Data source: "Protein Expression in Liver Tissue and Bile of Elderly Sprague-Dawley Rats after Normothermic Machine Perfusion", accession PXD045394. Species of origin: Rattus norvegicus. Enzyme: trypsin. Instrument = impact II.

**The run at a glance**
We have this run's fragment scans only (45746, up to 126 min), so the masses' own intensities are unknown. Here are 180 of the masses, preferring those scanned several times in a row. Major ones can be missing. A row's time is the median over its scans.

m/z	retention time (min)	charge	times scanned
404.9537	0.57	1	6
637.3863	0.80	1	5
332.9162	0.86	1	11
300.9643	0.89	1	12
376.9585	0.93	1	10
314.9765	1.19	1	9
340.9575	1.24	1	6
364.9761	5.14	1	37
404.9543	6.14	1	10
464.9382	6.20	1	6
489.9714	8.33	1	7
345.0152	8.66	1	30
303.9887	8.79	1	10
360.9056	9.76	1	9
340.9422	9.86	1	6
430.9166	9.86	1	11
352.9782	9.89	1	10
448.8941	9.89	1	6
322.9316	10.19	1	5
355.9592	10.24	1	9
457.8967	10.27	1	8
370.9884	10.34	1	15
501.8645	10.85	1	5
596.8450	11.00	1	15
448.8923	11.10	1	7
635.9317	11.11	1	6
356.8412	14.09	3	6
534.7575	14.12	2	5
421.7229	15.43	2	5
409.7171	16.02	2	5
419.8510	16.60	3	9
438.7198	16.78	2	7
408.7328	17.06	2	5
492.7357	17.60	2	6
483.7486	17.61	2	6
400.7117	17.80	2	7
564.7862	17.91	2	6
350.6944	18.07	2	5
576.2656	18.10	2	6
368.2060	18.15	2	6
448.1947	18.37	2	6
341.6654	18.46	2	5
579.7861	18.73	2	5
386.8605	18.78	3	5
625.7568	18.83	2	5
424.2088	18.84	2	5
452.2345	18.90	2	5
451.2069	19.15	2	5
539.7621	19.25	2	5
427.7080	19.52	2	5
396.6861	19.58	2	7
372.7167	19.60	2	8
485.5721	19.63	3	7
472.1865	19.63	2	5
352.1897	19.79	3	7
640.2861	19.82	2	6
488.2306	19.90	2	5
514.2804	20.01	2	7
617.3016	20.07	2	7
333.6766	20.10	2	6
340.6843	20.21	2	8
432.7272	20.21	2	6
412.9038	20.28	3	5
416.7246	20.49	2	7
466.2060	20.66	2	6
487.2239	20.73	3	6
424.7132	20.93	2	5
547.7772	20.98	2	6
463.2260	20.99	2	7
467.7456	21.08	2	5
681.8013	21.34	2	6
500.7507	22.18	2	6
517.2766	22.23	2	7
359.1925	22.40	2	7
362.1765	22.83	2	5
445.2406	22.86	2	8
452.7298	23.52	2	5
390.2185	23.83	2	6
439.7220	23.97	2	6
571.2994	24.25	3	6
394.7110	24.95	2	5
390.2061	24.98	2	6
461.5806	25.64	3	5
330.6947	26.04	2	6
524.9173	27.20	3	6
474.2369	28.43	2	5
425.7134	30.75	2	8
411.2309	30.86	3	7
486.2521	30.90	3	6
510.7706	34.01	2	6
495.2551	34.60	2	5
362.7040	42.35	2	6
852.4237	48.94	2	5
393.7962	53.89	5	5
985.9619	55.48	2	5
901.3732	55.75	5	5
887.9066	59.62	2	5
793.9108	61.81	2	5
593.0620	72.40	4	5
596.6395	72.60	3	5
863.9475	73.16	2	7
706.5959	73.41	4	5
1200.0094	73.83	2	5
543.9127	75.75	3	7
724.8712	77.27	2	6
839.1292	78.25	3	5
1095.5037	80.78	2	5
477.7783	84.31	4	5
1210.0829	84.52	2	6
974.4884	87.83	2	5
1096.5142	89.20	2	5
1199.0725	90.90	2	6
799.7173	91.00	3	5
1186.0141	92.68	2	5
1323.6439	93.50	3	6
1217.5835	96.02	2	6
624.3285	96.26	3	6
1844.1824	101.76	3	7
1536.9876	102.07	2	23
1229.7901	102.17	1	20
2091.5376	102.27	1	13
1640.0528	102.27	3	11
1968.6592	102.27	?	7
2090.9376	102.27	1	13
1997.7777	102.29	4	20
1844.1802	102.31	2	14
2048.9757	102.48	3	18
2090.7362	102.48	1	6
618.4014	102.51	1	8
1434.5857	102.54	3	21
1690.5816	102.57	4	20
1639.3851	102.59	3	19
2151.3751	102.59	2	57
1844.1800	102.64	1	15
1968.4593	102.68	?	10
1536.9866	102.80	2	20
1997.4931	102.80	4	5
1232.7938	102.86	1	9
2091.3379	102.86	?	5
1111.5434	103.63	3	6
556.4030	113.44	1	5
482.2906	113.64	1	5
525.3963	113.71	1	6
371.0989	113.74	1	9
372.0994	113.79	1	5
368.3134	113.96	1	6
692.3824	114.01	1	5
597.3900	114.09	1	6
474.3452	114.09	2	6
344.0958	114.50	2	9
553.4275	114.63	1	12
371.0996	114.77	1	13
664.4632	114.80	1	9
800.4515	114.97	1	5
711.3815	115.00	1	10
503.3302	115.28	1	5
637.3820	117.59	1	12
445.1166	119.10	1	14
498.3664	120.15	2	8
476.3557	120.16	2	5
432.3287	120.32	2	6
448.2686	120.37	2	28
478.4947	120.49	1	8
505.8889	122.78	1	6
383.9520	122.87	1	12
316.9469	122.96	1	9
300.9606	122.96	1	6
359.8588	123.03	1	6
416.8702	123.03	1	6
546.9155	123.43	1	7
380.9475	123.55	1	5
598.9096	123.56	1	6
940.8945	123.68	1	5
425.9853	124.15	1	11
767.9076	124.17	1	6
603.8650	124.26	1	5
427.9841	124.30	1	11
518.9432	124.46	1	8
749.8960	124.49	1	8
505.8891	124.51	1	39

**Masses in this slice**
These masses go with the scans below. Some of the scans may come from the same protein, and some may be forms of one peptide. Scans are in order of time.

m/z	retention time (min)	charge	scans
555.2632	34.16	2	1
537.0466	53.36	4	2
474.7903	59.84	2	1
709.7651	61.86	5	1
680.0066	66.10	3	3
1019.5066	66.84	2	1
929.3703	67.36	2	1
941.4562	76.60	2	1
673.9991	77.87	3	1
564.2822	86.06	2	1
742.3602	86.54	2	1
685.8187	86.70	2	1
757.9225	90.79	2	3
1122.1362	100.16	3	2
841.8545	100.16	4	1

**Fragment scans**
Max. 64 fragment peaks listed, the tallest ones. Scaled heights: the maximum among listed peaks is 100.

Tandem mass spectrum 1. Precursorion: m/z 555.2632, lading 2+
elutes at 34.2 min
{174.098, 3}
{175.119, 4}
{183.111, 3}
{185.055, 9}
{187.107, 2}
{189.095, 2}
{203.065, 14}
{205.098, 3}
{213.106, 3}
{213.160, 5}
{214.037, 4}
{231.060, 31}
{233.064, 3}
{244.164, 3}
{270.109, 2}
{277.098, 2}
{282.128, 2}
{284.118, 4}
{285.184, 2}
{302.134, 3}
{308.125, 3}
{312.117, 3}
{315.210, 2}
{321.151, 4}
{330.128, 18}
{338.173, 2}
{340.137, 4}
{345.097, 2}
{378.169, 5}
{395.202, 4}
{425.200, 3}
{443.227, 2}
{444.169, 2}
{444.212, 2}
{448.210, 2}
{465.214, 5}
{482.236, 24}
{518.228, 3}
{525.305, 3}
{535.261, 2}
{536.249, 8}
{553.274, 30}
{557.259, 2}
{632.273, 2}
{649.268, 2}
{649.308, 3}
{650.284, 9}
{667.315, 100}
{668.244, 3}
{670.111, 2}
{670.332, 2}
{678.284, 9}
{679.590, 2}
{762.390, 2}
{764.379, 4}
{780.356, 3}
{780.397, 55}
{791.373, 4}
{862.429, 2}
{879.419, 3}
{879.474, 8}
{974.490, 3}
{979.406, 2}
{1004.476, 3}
Peaks accounted for:
175.119 y1
203.065 a2
213.160 internal-VI
231.060 b2
302.134 a3
308.125 internal-SGY
312.117 b3-H2O
321.151 y2-NH3
330.128 b3
395.202 y3
425.200 b4-H2O
465.214 y4-NH3
482.236 y4
535.261 y5-H2O
536.249 y5-NH3
553.274 y5
557.259 b5
649.308 y6-H2O
650.284 y6-NH3
667.315 y6
762.390 y7-H2O
780.397 y7
862.429 y8-NH3
879.474 y8
Best candidate: DDVINASGYR, probability 0.99
Protein: medium-chain acyl-CoA ligase (Acsm1, B5DFA3)

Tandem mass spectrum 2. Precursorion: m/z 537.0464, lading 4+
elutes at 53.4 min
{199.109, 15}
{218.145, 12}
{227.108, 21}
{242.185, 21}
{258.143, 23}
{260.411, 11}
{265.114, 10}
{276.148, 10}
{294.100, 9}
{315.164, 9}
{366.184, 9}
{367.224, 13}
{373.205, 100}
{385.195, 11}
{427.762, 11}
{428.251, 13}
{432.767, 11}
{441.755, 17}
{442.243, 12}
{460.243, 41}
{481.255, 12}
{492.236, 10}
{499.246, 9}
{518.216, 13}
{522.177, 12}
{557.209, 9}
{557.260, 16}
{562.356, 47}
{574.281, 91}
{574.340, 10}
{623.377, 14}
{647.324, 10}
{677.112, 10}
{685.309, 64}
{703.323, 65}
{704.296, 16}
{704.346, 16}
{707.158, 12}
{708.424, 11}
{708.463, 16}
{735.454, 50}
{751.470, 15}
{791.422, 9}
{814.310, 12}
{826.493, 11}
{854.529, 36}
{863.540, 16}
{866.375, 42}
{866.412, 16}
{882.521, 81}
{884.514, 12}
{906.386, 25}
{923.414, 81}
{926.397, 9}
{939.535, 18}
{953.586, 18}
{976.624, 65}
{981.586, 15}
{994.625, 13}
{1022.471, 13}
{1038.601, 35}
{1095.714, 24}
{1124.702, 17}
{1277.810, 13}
Peaks accounted for:
242.185 b2
258.143 y2-H2O
373.205 y3
460.243 y4
557.260 y5-NH3
562.356 b10++
574.281 y5
685.309 y6-H2O
703.323 y6
863.540 b8
866.375 y7
906.386 y8-NH3
923.414 y8
976.624 b9
1022.471 y9
Best candidate: IKPTRPLGLFVGYENSPEK, probability 0.99
Protein: medium-chain acyl-CoA ligase (Acsm1, B5DFA3)

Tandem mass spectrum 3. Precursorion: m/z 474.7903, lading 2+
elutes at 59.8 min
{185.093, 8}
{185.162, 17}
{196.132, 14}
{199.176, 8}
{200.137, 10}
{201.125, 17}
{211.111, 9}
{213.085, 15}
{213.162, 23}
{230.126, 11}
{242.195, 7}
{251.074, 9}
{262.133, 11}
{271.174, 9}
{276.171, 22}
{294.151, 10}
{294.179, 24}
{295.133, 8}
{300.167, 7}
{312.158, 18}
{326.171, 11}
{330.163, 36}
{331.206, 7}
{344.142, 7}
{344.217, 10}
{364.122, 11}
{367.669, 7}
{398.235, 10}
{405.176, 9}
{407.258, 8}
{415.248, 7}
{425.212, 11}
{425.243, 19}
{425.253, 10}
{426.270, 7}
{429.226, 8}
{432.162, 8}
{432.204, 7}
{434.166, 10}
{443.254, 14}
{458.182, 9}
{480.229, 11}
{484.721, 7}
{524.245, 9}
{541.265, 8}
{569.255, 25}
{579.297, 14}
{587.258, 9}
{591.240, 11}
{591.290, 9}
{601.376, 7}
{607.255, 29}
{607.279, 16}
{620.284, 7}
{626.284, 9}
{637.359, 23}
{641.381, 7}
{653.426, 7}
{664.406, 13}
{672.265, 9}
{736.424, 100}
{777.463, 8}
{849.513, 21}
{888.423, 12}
Peaks accounted for:
185.162 a2
213.162 b2
276.171 y2-H2O
294.179 y2
407.258 y3
425.253 y7++
443.254 internal-IVET
637.359 y5
736.424 y6
849.513 y7
Best candidate: VIVETLFK, probability 0.99
Protein: medium-chain acyl-CoA ligase (Acsm1, B5DFA3)

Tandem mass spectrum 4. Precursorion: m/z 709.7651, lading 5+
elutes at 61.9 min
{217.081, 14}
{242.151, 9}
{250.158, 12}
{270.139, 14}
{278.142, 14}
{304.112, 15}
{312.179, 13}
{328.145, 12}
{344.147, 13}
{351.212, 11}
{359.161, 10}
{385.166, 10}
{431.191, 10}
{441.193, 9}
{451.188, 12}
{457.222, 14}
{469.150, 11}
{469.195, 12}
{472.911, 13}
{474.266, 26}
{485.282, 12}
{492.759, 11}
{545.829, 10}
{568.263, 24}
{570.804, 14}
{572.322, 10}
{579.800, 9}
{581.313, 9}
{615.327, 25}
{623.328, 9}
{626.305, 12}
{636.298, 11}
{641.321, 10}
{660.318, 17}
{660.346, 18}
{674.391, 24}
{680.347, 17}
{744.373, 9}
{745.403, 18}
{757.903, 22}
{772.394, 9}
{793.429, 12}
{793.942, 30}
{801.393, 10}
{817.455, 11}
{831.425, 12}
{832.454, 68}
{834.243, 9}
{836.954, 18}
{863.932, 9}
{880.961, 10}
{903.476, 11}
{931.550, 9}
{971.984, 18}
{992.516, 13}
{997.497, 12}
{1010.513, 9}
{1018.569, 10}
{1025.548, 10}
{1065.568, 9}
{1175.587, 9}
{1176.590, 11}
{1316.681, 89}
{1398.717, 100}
Peaks accounted for:
250.158 b3-H2O
304.112 internal-SES
615.327 y11++
757.903 y14++
793.429 y15++
836.954 y16++
863.932 b17-NH3++
971.984 b19-NH3++
1316.681 y12
1398.717 y13-NH3
Best candidate: IGPTEVENALVEHPAVSESAVVSSPDKDRGEVVK, probability 0.60
Protein: medium-chain acyl-CoA ligase (Acsm1, B5DFA3), if the peptide is right

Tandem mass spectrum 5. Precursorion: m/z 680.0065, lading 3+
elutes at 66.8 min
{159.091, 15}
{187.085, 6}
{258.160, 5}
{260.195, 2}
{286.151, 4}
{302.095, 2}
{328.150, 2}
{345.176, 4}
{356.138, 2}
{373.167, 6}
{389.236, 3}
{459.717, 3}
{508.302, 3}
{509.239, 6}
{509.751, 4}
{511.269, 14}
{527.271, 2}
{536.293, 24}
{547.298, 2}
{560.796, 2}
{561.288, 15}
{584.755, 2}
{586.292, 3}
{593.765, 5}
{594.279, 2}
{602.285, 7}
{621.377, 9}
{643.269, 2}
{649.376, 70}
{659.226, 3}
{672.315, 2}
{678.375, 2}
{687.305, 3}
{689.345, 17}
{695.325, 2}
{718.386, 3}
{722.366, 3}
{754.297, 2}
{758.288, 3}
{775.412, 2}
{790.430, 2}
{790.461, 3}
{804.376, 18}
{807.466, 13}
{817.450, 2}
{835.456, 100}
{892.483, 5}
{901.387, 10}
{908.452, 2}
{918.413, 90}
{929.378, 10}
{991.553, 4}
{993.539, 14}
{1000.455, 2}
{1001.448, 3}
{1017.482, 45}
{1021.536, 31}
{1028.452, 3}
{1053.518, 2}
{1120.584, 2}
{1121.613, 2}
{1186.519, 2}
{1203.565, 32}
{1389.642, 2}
Peaks accounted for:
159.091 imm W
260.195 y2
302.095 internal-GDE
345.176 y6++
373.167 internal-WW
389.236 y3
508.302 a6
509.239 y9++
511.269 b9++
536.293 b6
561.288 y5
593.765 y10-NH3++
602.285 y10++
621.377 a7
649.376 b7
672.315 y6-NH3
689.345 y6
695.325 y11++
804.376 y7
807.466 a8
817.450 b8-H2O
835.456 b8
901.387 y8-NH3
918.413 y8
993.539 a9
1000.455 y9-NH3
1017.482 y9
1021.536 b9
1203.565 y10
1389.642 y11
Best candidate: RGPGPALWWVNDQGDEIK, probability 0.99
Protein: medium-chain acyl-CoA ligase (Acsm1, B5DFA3)

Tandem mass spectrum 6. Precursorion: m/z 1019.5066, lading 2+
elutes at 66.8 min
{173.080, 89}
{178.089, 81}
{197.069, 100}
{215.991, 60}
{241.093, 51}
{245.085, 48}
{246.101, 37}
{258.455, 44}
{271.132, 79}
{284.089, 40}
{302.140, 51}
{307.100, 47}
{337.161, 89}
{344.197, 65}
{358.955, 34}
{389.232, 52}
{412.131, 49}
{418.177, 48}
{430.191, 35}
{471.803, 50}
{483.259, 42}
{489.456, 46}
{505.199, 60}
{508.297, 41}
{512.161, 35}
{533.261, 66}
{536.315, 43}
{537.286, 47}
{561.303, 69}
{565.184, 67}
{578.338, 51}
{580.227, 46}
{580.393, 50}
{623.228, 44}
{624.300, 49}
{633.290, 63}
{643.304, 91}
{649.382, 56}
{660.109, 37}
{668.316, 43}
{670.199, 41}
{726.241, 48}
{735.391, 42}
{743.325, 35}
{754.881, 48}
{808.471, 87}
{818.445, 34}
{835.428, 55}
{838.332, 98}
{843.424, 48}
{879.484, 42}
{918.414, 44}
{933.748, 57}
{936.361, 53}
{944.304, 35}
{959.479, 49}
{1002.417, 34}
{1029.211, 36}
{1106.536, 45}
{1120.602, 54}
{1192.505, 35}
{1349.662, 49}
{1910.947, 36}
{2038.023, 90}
The same neutral mass as scan 5, at another charge and at about the same time. Recurring here: scan 5's b7, y3 and y8.
Peaks accounted for:
389.232 y3
649.382 b7
818.445 b8-NH3
918.414 y8
1120.602 b10
1349.662 b12
Best candidate: RGPGPALWWVNDQGDEIK, probability 0.60
Protein: medium-chain acyl-CoA ligase (Acsm1, B5DFA3), if the peptide is right

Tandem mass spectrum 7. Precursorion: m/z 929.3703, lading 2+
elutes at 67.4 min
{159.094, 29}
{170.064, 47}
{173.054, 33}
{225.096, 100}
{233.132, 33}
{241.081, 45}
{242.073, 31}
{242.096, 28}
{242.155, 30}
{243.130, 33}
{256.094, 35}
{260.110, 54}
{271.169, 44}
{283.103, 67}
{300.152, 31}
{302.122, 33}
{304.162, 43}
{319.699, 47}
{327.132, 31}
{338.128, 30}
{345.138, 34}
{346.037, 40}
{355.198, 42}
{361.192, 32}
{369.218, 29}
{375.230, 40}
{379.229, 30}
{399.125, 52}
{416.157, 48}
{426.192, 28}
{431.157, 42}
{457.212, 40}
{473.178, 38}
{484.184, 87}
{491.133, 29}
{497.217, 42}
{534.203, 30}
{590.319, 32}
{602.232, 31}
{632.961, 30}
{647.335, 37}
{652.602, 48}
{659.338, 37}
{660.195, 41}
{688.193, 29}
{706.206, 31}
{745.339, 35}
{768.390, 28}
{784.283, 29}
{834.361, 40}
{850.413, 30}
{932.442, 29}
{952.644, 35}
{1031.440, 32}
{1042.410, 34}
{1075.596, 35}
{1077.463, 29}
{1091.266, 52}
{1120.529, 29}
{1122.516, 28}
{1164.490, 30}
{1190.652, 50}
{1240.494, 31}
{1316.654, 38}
Peaks accounted for:
159.094 imm W
225.096 y2-H2O
399.125 b3-NH3
416.157 b3
426.192 y7++
1077.463 y9
1164.490 y10
Best candidate: WNDYDSPEEFNFASH, probability 0.55
Protein: medium-chain acyl-CoA ligase (Acsm1, B5DFA3), if the peptide is right

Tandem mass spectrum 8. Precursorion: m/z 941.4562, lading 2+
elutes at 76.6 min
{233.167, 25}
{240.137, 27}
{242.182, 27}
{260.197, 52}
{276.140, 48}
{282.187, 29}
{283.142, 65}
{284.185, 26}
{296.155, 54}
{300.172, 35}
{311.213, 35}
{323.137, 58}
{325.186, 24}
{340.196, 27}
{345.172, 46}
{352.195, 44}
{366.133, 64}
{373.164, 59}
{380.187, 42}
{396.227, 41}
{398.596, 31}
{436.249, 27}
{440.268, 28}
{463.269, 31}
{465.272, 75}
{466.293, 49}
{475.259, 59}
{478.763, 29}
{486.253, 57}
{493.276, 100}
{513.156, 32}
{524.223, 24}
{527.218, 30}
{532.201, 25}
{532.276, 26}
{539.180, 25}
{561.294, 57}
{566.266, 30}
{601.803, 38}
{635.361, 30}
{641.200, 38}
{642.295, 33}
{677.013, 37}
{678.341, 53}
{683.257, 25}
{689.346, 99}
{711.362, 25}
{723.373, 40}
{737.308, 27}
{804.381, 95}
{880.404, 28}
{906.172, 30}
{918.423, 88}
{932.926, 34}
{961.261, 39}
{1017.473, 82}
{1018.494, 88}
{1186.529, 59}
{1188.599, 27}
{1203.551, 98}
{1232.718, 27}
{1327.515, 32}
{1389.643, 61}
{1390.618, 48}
Relative to scan 5, the neutral mass is about 156.10 Da lighter. Shared peaks include scan 5's y2, y5, y6, y7, y8, y9, y10 and y11. Shifted by that mass: that scan's b6 to 380.187 (b5 here), b7 to 493.276 (b6 here).
Peaks accounted for:
260.197 y2
352.195 a5
380.187 b5
475.259 b6-H2O
486.253 y4-H2O
493.276 b6
561.294 y5
689.346 y6
804.381 y7
918.423 y8
1017.473 y9
1186.529 y10-NH3
1203.551 y10
1389.643 y11
Best candidate: GPGPALWWVNDQGDEIK, probability 0.99
Protein: medium-chain acyl-CoA ligase (Acsm1, B5DFA3)

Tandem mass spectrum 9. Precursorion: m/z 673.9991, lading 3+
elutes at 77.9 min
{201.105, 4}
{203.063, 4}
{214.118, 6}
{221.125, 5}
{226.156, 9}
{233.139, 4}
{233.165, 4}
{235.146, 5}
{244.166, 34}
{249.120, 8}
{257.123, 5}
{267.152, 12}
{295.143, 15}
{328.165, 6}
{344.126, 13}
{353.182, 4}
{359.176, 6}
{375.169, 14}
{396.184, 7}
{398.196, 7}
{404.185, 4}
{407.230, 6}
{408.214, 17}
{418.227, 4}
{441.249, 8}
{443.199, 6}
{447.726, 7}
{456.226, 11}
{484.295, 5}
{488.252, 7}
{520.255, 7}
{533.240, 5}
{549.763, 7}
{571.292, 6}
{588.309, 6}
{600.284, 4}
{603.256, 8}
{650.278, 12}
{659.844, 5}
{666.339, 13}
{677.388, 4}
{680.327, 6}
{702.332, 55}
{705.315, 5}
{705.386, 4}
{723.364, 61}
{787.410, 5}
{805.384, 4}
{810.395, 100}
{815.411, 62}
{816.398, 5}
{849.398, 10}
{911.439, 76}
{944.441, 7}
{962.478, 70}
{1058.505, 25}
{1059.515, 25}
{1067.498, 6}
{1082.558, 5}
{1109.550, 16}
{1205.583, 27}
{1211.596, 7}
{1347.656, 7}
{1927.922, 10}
Peaks accounted for:
226.156 y2-H2O
244.166 y2
295.143 internal-FF
344.126 internal-DPM
353.182 y7-H2O++
375.169 b3
407.230 y3
408.214 b7++
441.249 internal-PMVI
456.226 y9++
603.256 b5
659.844 y12++
666.339 y6
702.332 b6
723.364 y7
810.395 y8
815.411 b7
911.439 y9
962.478 b8
1058.505 y10
1059.515 y10 13C
1109.550 b9
1205.583 y11
Best candidate: MKDPMVIFFTSGTTGYPK, probability 0.99
Protein: medium-chain acyl-CoA ligase (Acsm1, B5DFA3)

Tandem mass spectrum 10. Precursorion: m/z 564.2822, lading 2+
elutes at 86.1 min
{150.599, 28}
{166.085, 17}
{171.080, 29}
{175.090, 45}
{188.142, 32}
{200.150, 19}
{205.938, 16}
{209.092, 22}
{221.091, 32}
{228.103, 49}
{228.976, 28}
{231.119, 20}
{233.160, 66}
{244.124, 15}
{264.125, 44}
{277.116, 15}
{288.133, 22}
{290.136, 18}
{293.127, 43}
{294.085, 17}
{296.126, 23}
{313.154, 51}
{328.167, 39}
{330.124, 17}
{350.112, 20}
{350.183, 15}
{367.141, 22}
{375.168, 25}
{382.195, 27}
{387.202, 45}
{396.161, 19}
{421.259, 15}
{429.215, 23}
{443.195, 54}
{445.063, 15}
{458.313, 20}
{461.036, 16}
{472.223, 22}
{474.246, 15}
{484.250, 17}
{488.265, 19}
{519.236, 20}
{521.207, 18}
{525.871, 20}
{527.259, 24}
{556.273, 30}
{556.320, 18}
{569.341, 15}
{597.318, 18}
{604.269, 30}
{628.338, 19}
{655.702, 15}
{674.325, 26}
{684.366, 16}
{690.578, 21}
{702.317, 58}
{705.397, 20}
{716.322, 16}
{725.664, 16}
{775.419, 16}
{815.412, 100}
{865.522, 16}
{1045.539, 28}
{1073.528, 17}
Compared with scan 9, this peptide measures about 892.43 Da lighter. The peaks in common include that scan's b3 and b7. Shifted by that mass: that scan's y10 to 166.085 (y1 here), y11 to 313.154 (y2 here).
Peaks accounted for:
166.085 y1
228.103 b4-NH3++
293.127 b5-H2O++
313.154 y2
375.168 b3
472.223 b4
815.412 b7
Best candidate: MKDPMVIFF, probability 0.95
Protein: medium-chain acyl-CoA ligase (Acsm1, B5DFA3)

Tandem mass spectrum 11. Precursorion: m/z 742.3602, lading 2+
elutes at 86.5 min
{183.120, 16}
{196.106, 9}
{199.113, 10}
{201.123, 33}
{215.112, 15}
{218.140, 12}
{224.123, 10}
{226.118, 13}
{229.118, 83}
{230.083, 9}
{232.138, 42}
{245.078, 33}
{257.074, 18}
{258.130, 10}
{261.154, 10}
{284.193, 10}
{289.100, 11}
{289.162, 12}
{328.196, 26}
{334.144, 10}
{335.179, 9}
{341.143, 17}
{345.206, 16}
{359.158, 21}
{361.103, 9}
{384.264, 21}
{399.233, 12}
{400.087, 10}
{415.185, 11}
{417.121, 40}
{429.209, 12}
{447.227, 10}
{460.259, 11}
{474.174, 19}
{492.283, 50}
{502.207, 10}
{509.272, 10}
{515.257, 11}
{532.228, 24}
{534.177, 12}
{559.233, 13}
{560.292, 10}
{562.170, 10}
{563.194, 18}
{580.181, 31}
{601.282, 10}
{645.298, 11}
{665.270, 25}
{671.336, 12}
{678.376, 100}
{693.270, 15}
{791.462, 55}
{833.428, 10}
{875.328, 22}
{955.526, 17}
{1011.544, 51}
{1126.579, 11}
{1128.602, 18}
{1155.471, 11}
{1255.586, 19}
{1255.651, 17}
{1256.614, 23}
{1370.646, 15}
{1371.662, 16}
Peaks accounted for:
201.123 a2
215.112 y2-NH3
229.118 b2
232.138 y2
328.196 y3-NH3
678.376 y5
693.270 b6
791.462 y6
1011.544 y8
1126.579 y9
1255.586 y10
1370.646 y11
Best candidate: IDEDGYIWFLGR, probability 0.99
Protein: medium-chain acyl-CoA ligase (Acsm1, B5DFA3)

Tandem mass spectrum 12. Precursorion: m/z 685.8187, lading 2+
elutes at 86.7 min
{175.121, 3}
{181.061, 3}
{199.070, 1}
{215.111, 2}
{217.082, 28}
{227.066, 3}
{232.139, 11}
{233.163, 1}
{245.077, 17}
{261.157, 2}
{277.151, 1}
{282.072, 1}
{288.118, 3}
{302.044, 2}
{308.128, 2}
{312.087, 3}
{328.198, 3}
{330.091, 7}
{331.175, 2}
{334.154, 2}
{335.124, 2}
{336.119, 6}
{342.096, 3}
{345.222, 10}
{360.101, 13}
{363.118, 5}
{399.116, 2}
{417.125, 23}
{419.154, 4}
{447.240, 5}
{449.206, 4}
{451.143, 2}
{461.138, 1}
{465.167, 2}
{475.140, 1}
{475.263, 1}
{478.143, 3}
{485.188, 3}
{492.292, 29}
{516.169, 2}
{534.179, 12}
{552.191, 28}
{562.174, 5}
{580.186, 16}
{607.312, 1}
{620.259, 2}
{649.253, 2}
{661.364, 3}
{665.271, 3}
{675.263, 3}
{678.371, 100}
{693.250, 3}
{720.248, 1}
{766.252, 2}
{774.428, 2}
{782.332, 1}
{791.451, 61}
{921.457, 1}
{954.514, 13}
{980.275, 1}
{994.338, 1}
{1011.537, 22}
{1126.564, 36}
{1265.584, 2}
Against scan 11, this peptide measures about 113.08 Da lighter. Recurring here: that scan's y2, y5, y6, y8 and y9. Shifted by that mass: that scan's b6 to 580.186 (b5 here).
Peaks accounted for:
175.121 y1
215.111 y2-NH3
217.082 a2
227.066 b2-H2O
232.139 y2
233.163 internal-FL-CO
245.077 b2
261.157 internal-FL
277.151 internal-YI
328.198 y3-NH3
331.175 y5-NH3++
334.154 internal-WF
336.119 internal-DGY
342.096 b3-H2O
345.222 y3
360.101 b3
399.116 b4-H2O
417.125 b4
447.240 internal-IWF
475.263 y4-NH3
492.292 y4
552.191 a5
562.174 b5-H2O
580.186 b5
675.263 b6-H2O
678.371 y5
774.428 y6-NH3
791.451 y6
954.514 y7
1011.537 y8
1126.564 y9
Best candidate: DEDGYIWFLGR, probability 0.99
Protein: medium-chain acyl-CoA ligase (Acsm1, B5DFA3)

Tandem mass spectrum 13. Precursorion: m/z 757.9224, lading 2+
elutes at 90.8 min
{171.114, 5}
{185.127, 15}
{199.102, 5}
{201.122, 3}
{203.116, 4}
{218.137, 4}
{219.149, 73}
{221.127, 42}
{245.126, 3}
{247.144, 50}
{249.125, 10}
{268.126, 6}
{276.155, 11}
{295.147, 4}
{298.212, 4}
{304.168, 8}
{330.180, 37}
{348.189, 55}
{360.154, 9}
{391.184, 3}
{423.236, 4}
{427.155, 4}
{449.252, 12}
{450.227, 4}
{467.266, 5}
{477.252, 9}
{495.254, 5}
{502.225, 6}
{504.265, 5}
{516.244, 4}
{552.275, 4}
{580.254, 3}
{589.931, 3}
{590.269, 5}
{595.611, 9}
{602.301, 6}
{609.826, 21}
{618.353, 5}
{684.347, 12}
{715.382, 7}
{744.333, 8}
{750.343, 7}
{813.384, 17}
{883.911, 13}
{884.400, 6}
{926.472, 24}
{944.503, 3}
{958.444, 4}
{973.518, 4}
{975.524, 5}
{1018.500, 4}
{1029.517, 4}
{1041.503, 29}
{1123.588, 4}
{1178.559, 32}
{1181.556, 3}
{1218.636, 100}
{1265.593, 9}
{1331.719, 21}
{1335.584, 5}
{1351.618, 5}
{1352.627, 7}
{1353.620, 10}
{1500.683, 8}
Peaks accounted for:
185.127 b2
276.155 y2
298.212 b3
391.184 y3
504.265 y4
973.518 y8
Best candidate: AILPFDIQIIDEK, probability 0.90
Protein: medium-chain acyl-CoA ligase (Acsm1, B5DFA3)

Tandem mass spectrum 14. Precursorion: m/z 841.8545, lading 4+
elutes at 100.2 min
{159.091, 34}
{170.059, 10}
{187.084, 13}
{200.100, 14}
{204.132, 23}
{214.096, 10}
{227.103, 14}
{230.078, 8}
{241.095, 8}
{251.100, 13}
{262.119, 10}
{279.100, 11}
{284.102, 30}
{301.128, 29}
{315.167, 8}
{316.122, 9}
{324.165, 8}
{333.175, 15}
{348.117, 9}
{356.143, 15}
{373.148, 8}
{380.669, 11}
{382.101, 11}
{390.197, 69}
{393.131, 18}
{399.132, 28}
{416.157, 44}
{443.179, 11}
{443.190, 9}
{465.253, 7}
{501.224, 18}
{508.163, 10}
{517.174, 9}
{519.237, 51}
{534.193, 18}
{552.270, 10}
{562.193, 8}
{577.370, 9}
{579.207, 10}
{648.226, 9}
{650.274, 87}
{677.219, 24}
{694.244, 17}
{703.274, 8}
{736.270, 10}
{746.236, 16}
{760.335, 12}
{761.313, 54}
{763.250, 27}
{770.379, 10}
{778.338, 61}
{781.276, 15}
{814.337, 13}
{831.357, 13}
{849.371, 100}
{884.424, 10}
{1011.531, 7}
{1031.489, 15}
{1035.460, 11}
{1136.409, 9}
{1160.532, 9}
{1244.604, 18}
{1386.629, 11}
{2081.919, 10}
Peaks accounted for:
159.091 imm W
200.100 internal-AQ
204.132 y2
227.103 internal-PE
230.078 internal-ND
262.119 internal-FN
284.102 b2-NH3
301.128 b2
315.167 y3-H2O
324.165 internal-SHV
333.175 y3
356.143 internal-PEE
380.669 y7-H2O++
390.197 y4
399.132 b3-NH3
416.157 b3
443.179 internal-SPEE
501.224 y5-H2O
508.163 internal-NDYD
519.237 y5
562.193 b4-NH3
650.274 y6
677.219 b5-NH3
694.244 b5
760.335 y7-H2O
761.313 y7-NH3
778.338 y7
781.276 b6
831.357 y8-H2O
849.371 y8
1035.460 y9
1136.409 b9
2081.919 y18
Best candidate: WNDYDSPEEFNFASHVLDYWAQMEGEGK, probability 0.99
Protein: medium-chain acyl-CoA ligase (Acsm1, B5DFA3)

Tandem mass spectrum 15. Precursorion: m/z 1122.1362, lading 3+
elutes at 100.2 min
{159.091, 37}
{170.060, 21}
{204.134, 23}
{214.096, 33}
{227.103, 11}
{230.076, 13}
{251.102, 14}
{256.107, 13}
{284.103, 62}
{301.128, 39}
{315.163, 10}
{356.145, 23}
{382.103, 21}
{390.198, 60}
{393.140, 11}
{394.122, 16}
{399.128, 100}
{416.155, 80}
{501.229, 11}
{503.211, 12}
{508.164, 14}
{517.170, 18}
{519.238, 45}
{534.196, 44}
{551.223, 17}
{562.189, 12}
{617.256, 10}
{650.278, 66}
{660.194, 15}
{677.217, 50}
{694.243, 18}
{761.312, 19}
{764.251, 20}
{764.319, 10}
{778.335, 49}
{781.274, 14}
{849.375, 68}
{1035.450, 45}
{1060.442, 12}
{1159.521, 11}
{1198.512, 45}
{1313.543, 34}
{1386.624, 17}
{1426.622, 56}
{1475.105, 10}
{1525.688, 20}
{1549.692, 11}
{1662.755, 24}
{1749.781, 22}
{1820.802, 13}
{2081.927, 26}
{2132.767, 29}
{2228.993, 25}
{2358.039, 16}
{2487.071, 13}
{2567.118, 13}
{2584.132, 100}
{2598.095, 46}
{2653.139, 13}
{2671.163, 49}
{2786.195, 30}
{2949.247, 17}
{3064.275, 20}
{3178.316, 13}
Same neutral mass as scan 14, at another charge and at about the same time. Shared peaks include that scan's y2, y4, y5, y6, y7, y8, y9 and y18.
Peaks accounted for:
159.091 imm W
204.134 y2
227.103 internal-PE
230.076 internal-ND
284.103 b2-NH3
301.128 b2
315.163 y3-H2O
356.145 internal-PEE
390.198 y4
393.140 internal-NDY
394.122 internal-DYD
399.128 b3-NH3
416.155 b3
501.229 y5-H2O
503.211 internal-PEEF
508.164 internal-NDYD
519.238 y5
562.189 b4-NH3
617.256 internal-PEEFN
650.278 y6
677.217 b5-NH3
694.243 b5
761.312 y7-NH3
764.251 b6-NH3
764.319 internal-PEEFNF
778.335 y7
781.274 b6
849.375 y8
1035.450 y9
1198.512 y10
1313.543 y11
1426.622 y12
1525.688 y13
1662.755 y14
1749.781 y15
1820.802 y16
2081.927 y18
2228.993 y19
2358.039 y20
2487.071 y21
2567.118 y22-NH3
2584.132 y22
2653.139 y23-H2O
2671.163 y23
2786.195 y24
2949.247 y25
3064.275 y26
3178.316 y27
Best candidate: WNDYDSPEEFNFASHVLDYWAQMEGEGK, probability 0.99
Protein: medium-chain acyl-CoA ligase (Acsm1, B5DFA3)

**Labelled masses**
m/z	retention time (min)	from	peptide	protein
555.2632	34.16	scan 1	DDVINASGYR	Acsm1
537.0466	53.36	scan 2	IKPTRPLGLFVGYENSPEK	Acsm1
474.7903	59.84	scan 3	VIVETLFK	Acsm1
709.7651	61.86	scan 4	IGPTEVENALVEHPAVSESAVVSSPDKDRGEVVK (uncertain)	Acsm1, if the peptide is right
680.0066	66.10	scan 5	RGPGPALWWVNDQGDEIK	Acsm1
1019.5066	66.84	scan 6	RGPGPALWWVNDQGDEIK (uncertain)	Acsm1, if the peptide is right
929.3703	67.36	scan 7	WNDYDSPEEFNFASH (uncertain)	Acsm1, if the peptide is right
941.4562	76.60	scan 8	GPGPALWWVNDQGDEIK	Acsm1
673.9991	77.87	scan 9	MKDPMVIFFTSGTTGYPK	Acsm1
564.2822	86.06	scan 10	MKDPMVIFF	Acsm1
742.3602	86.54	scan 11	IDEDGYIWFLGR	Acsm1
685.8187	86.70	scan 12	DEDGYIWFLGR	Acsm1
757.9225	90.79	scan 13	AILPFDIQIIDEK	Acsm1
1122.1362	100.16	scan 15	WNDYDSPEEFNFASHVLDYWAQMEGEGK	Acsm1
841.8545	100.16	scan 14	WNDYDSPEEFNFASHVLDYWAQMEGEGK	Acsm1

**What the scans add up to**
- Scans 1, 2, 3, 5, 8, 9, 10, 11, 12, 13, 14 and 15: 11 peptides of medium-chain acyl-CoA ligase (Acsm1, B5DFA3). These scans cover residues 40-85, 217-234, 301-308, 392-404, 420-438, 456-467 and 469-478 of its 577 residues. Scans 4, 6 and 7 may belong here too.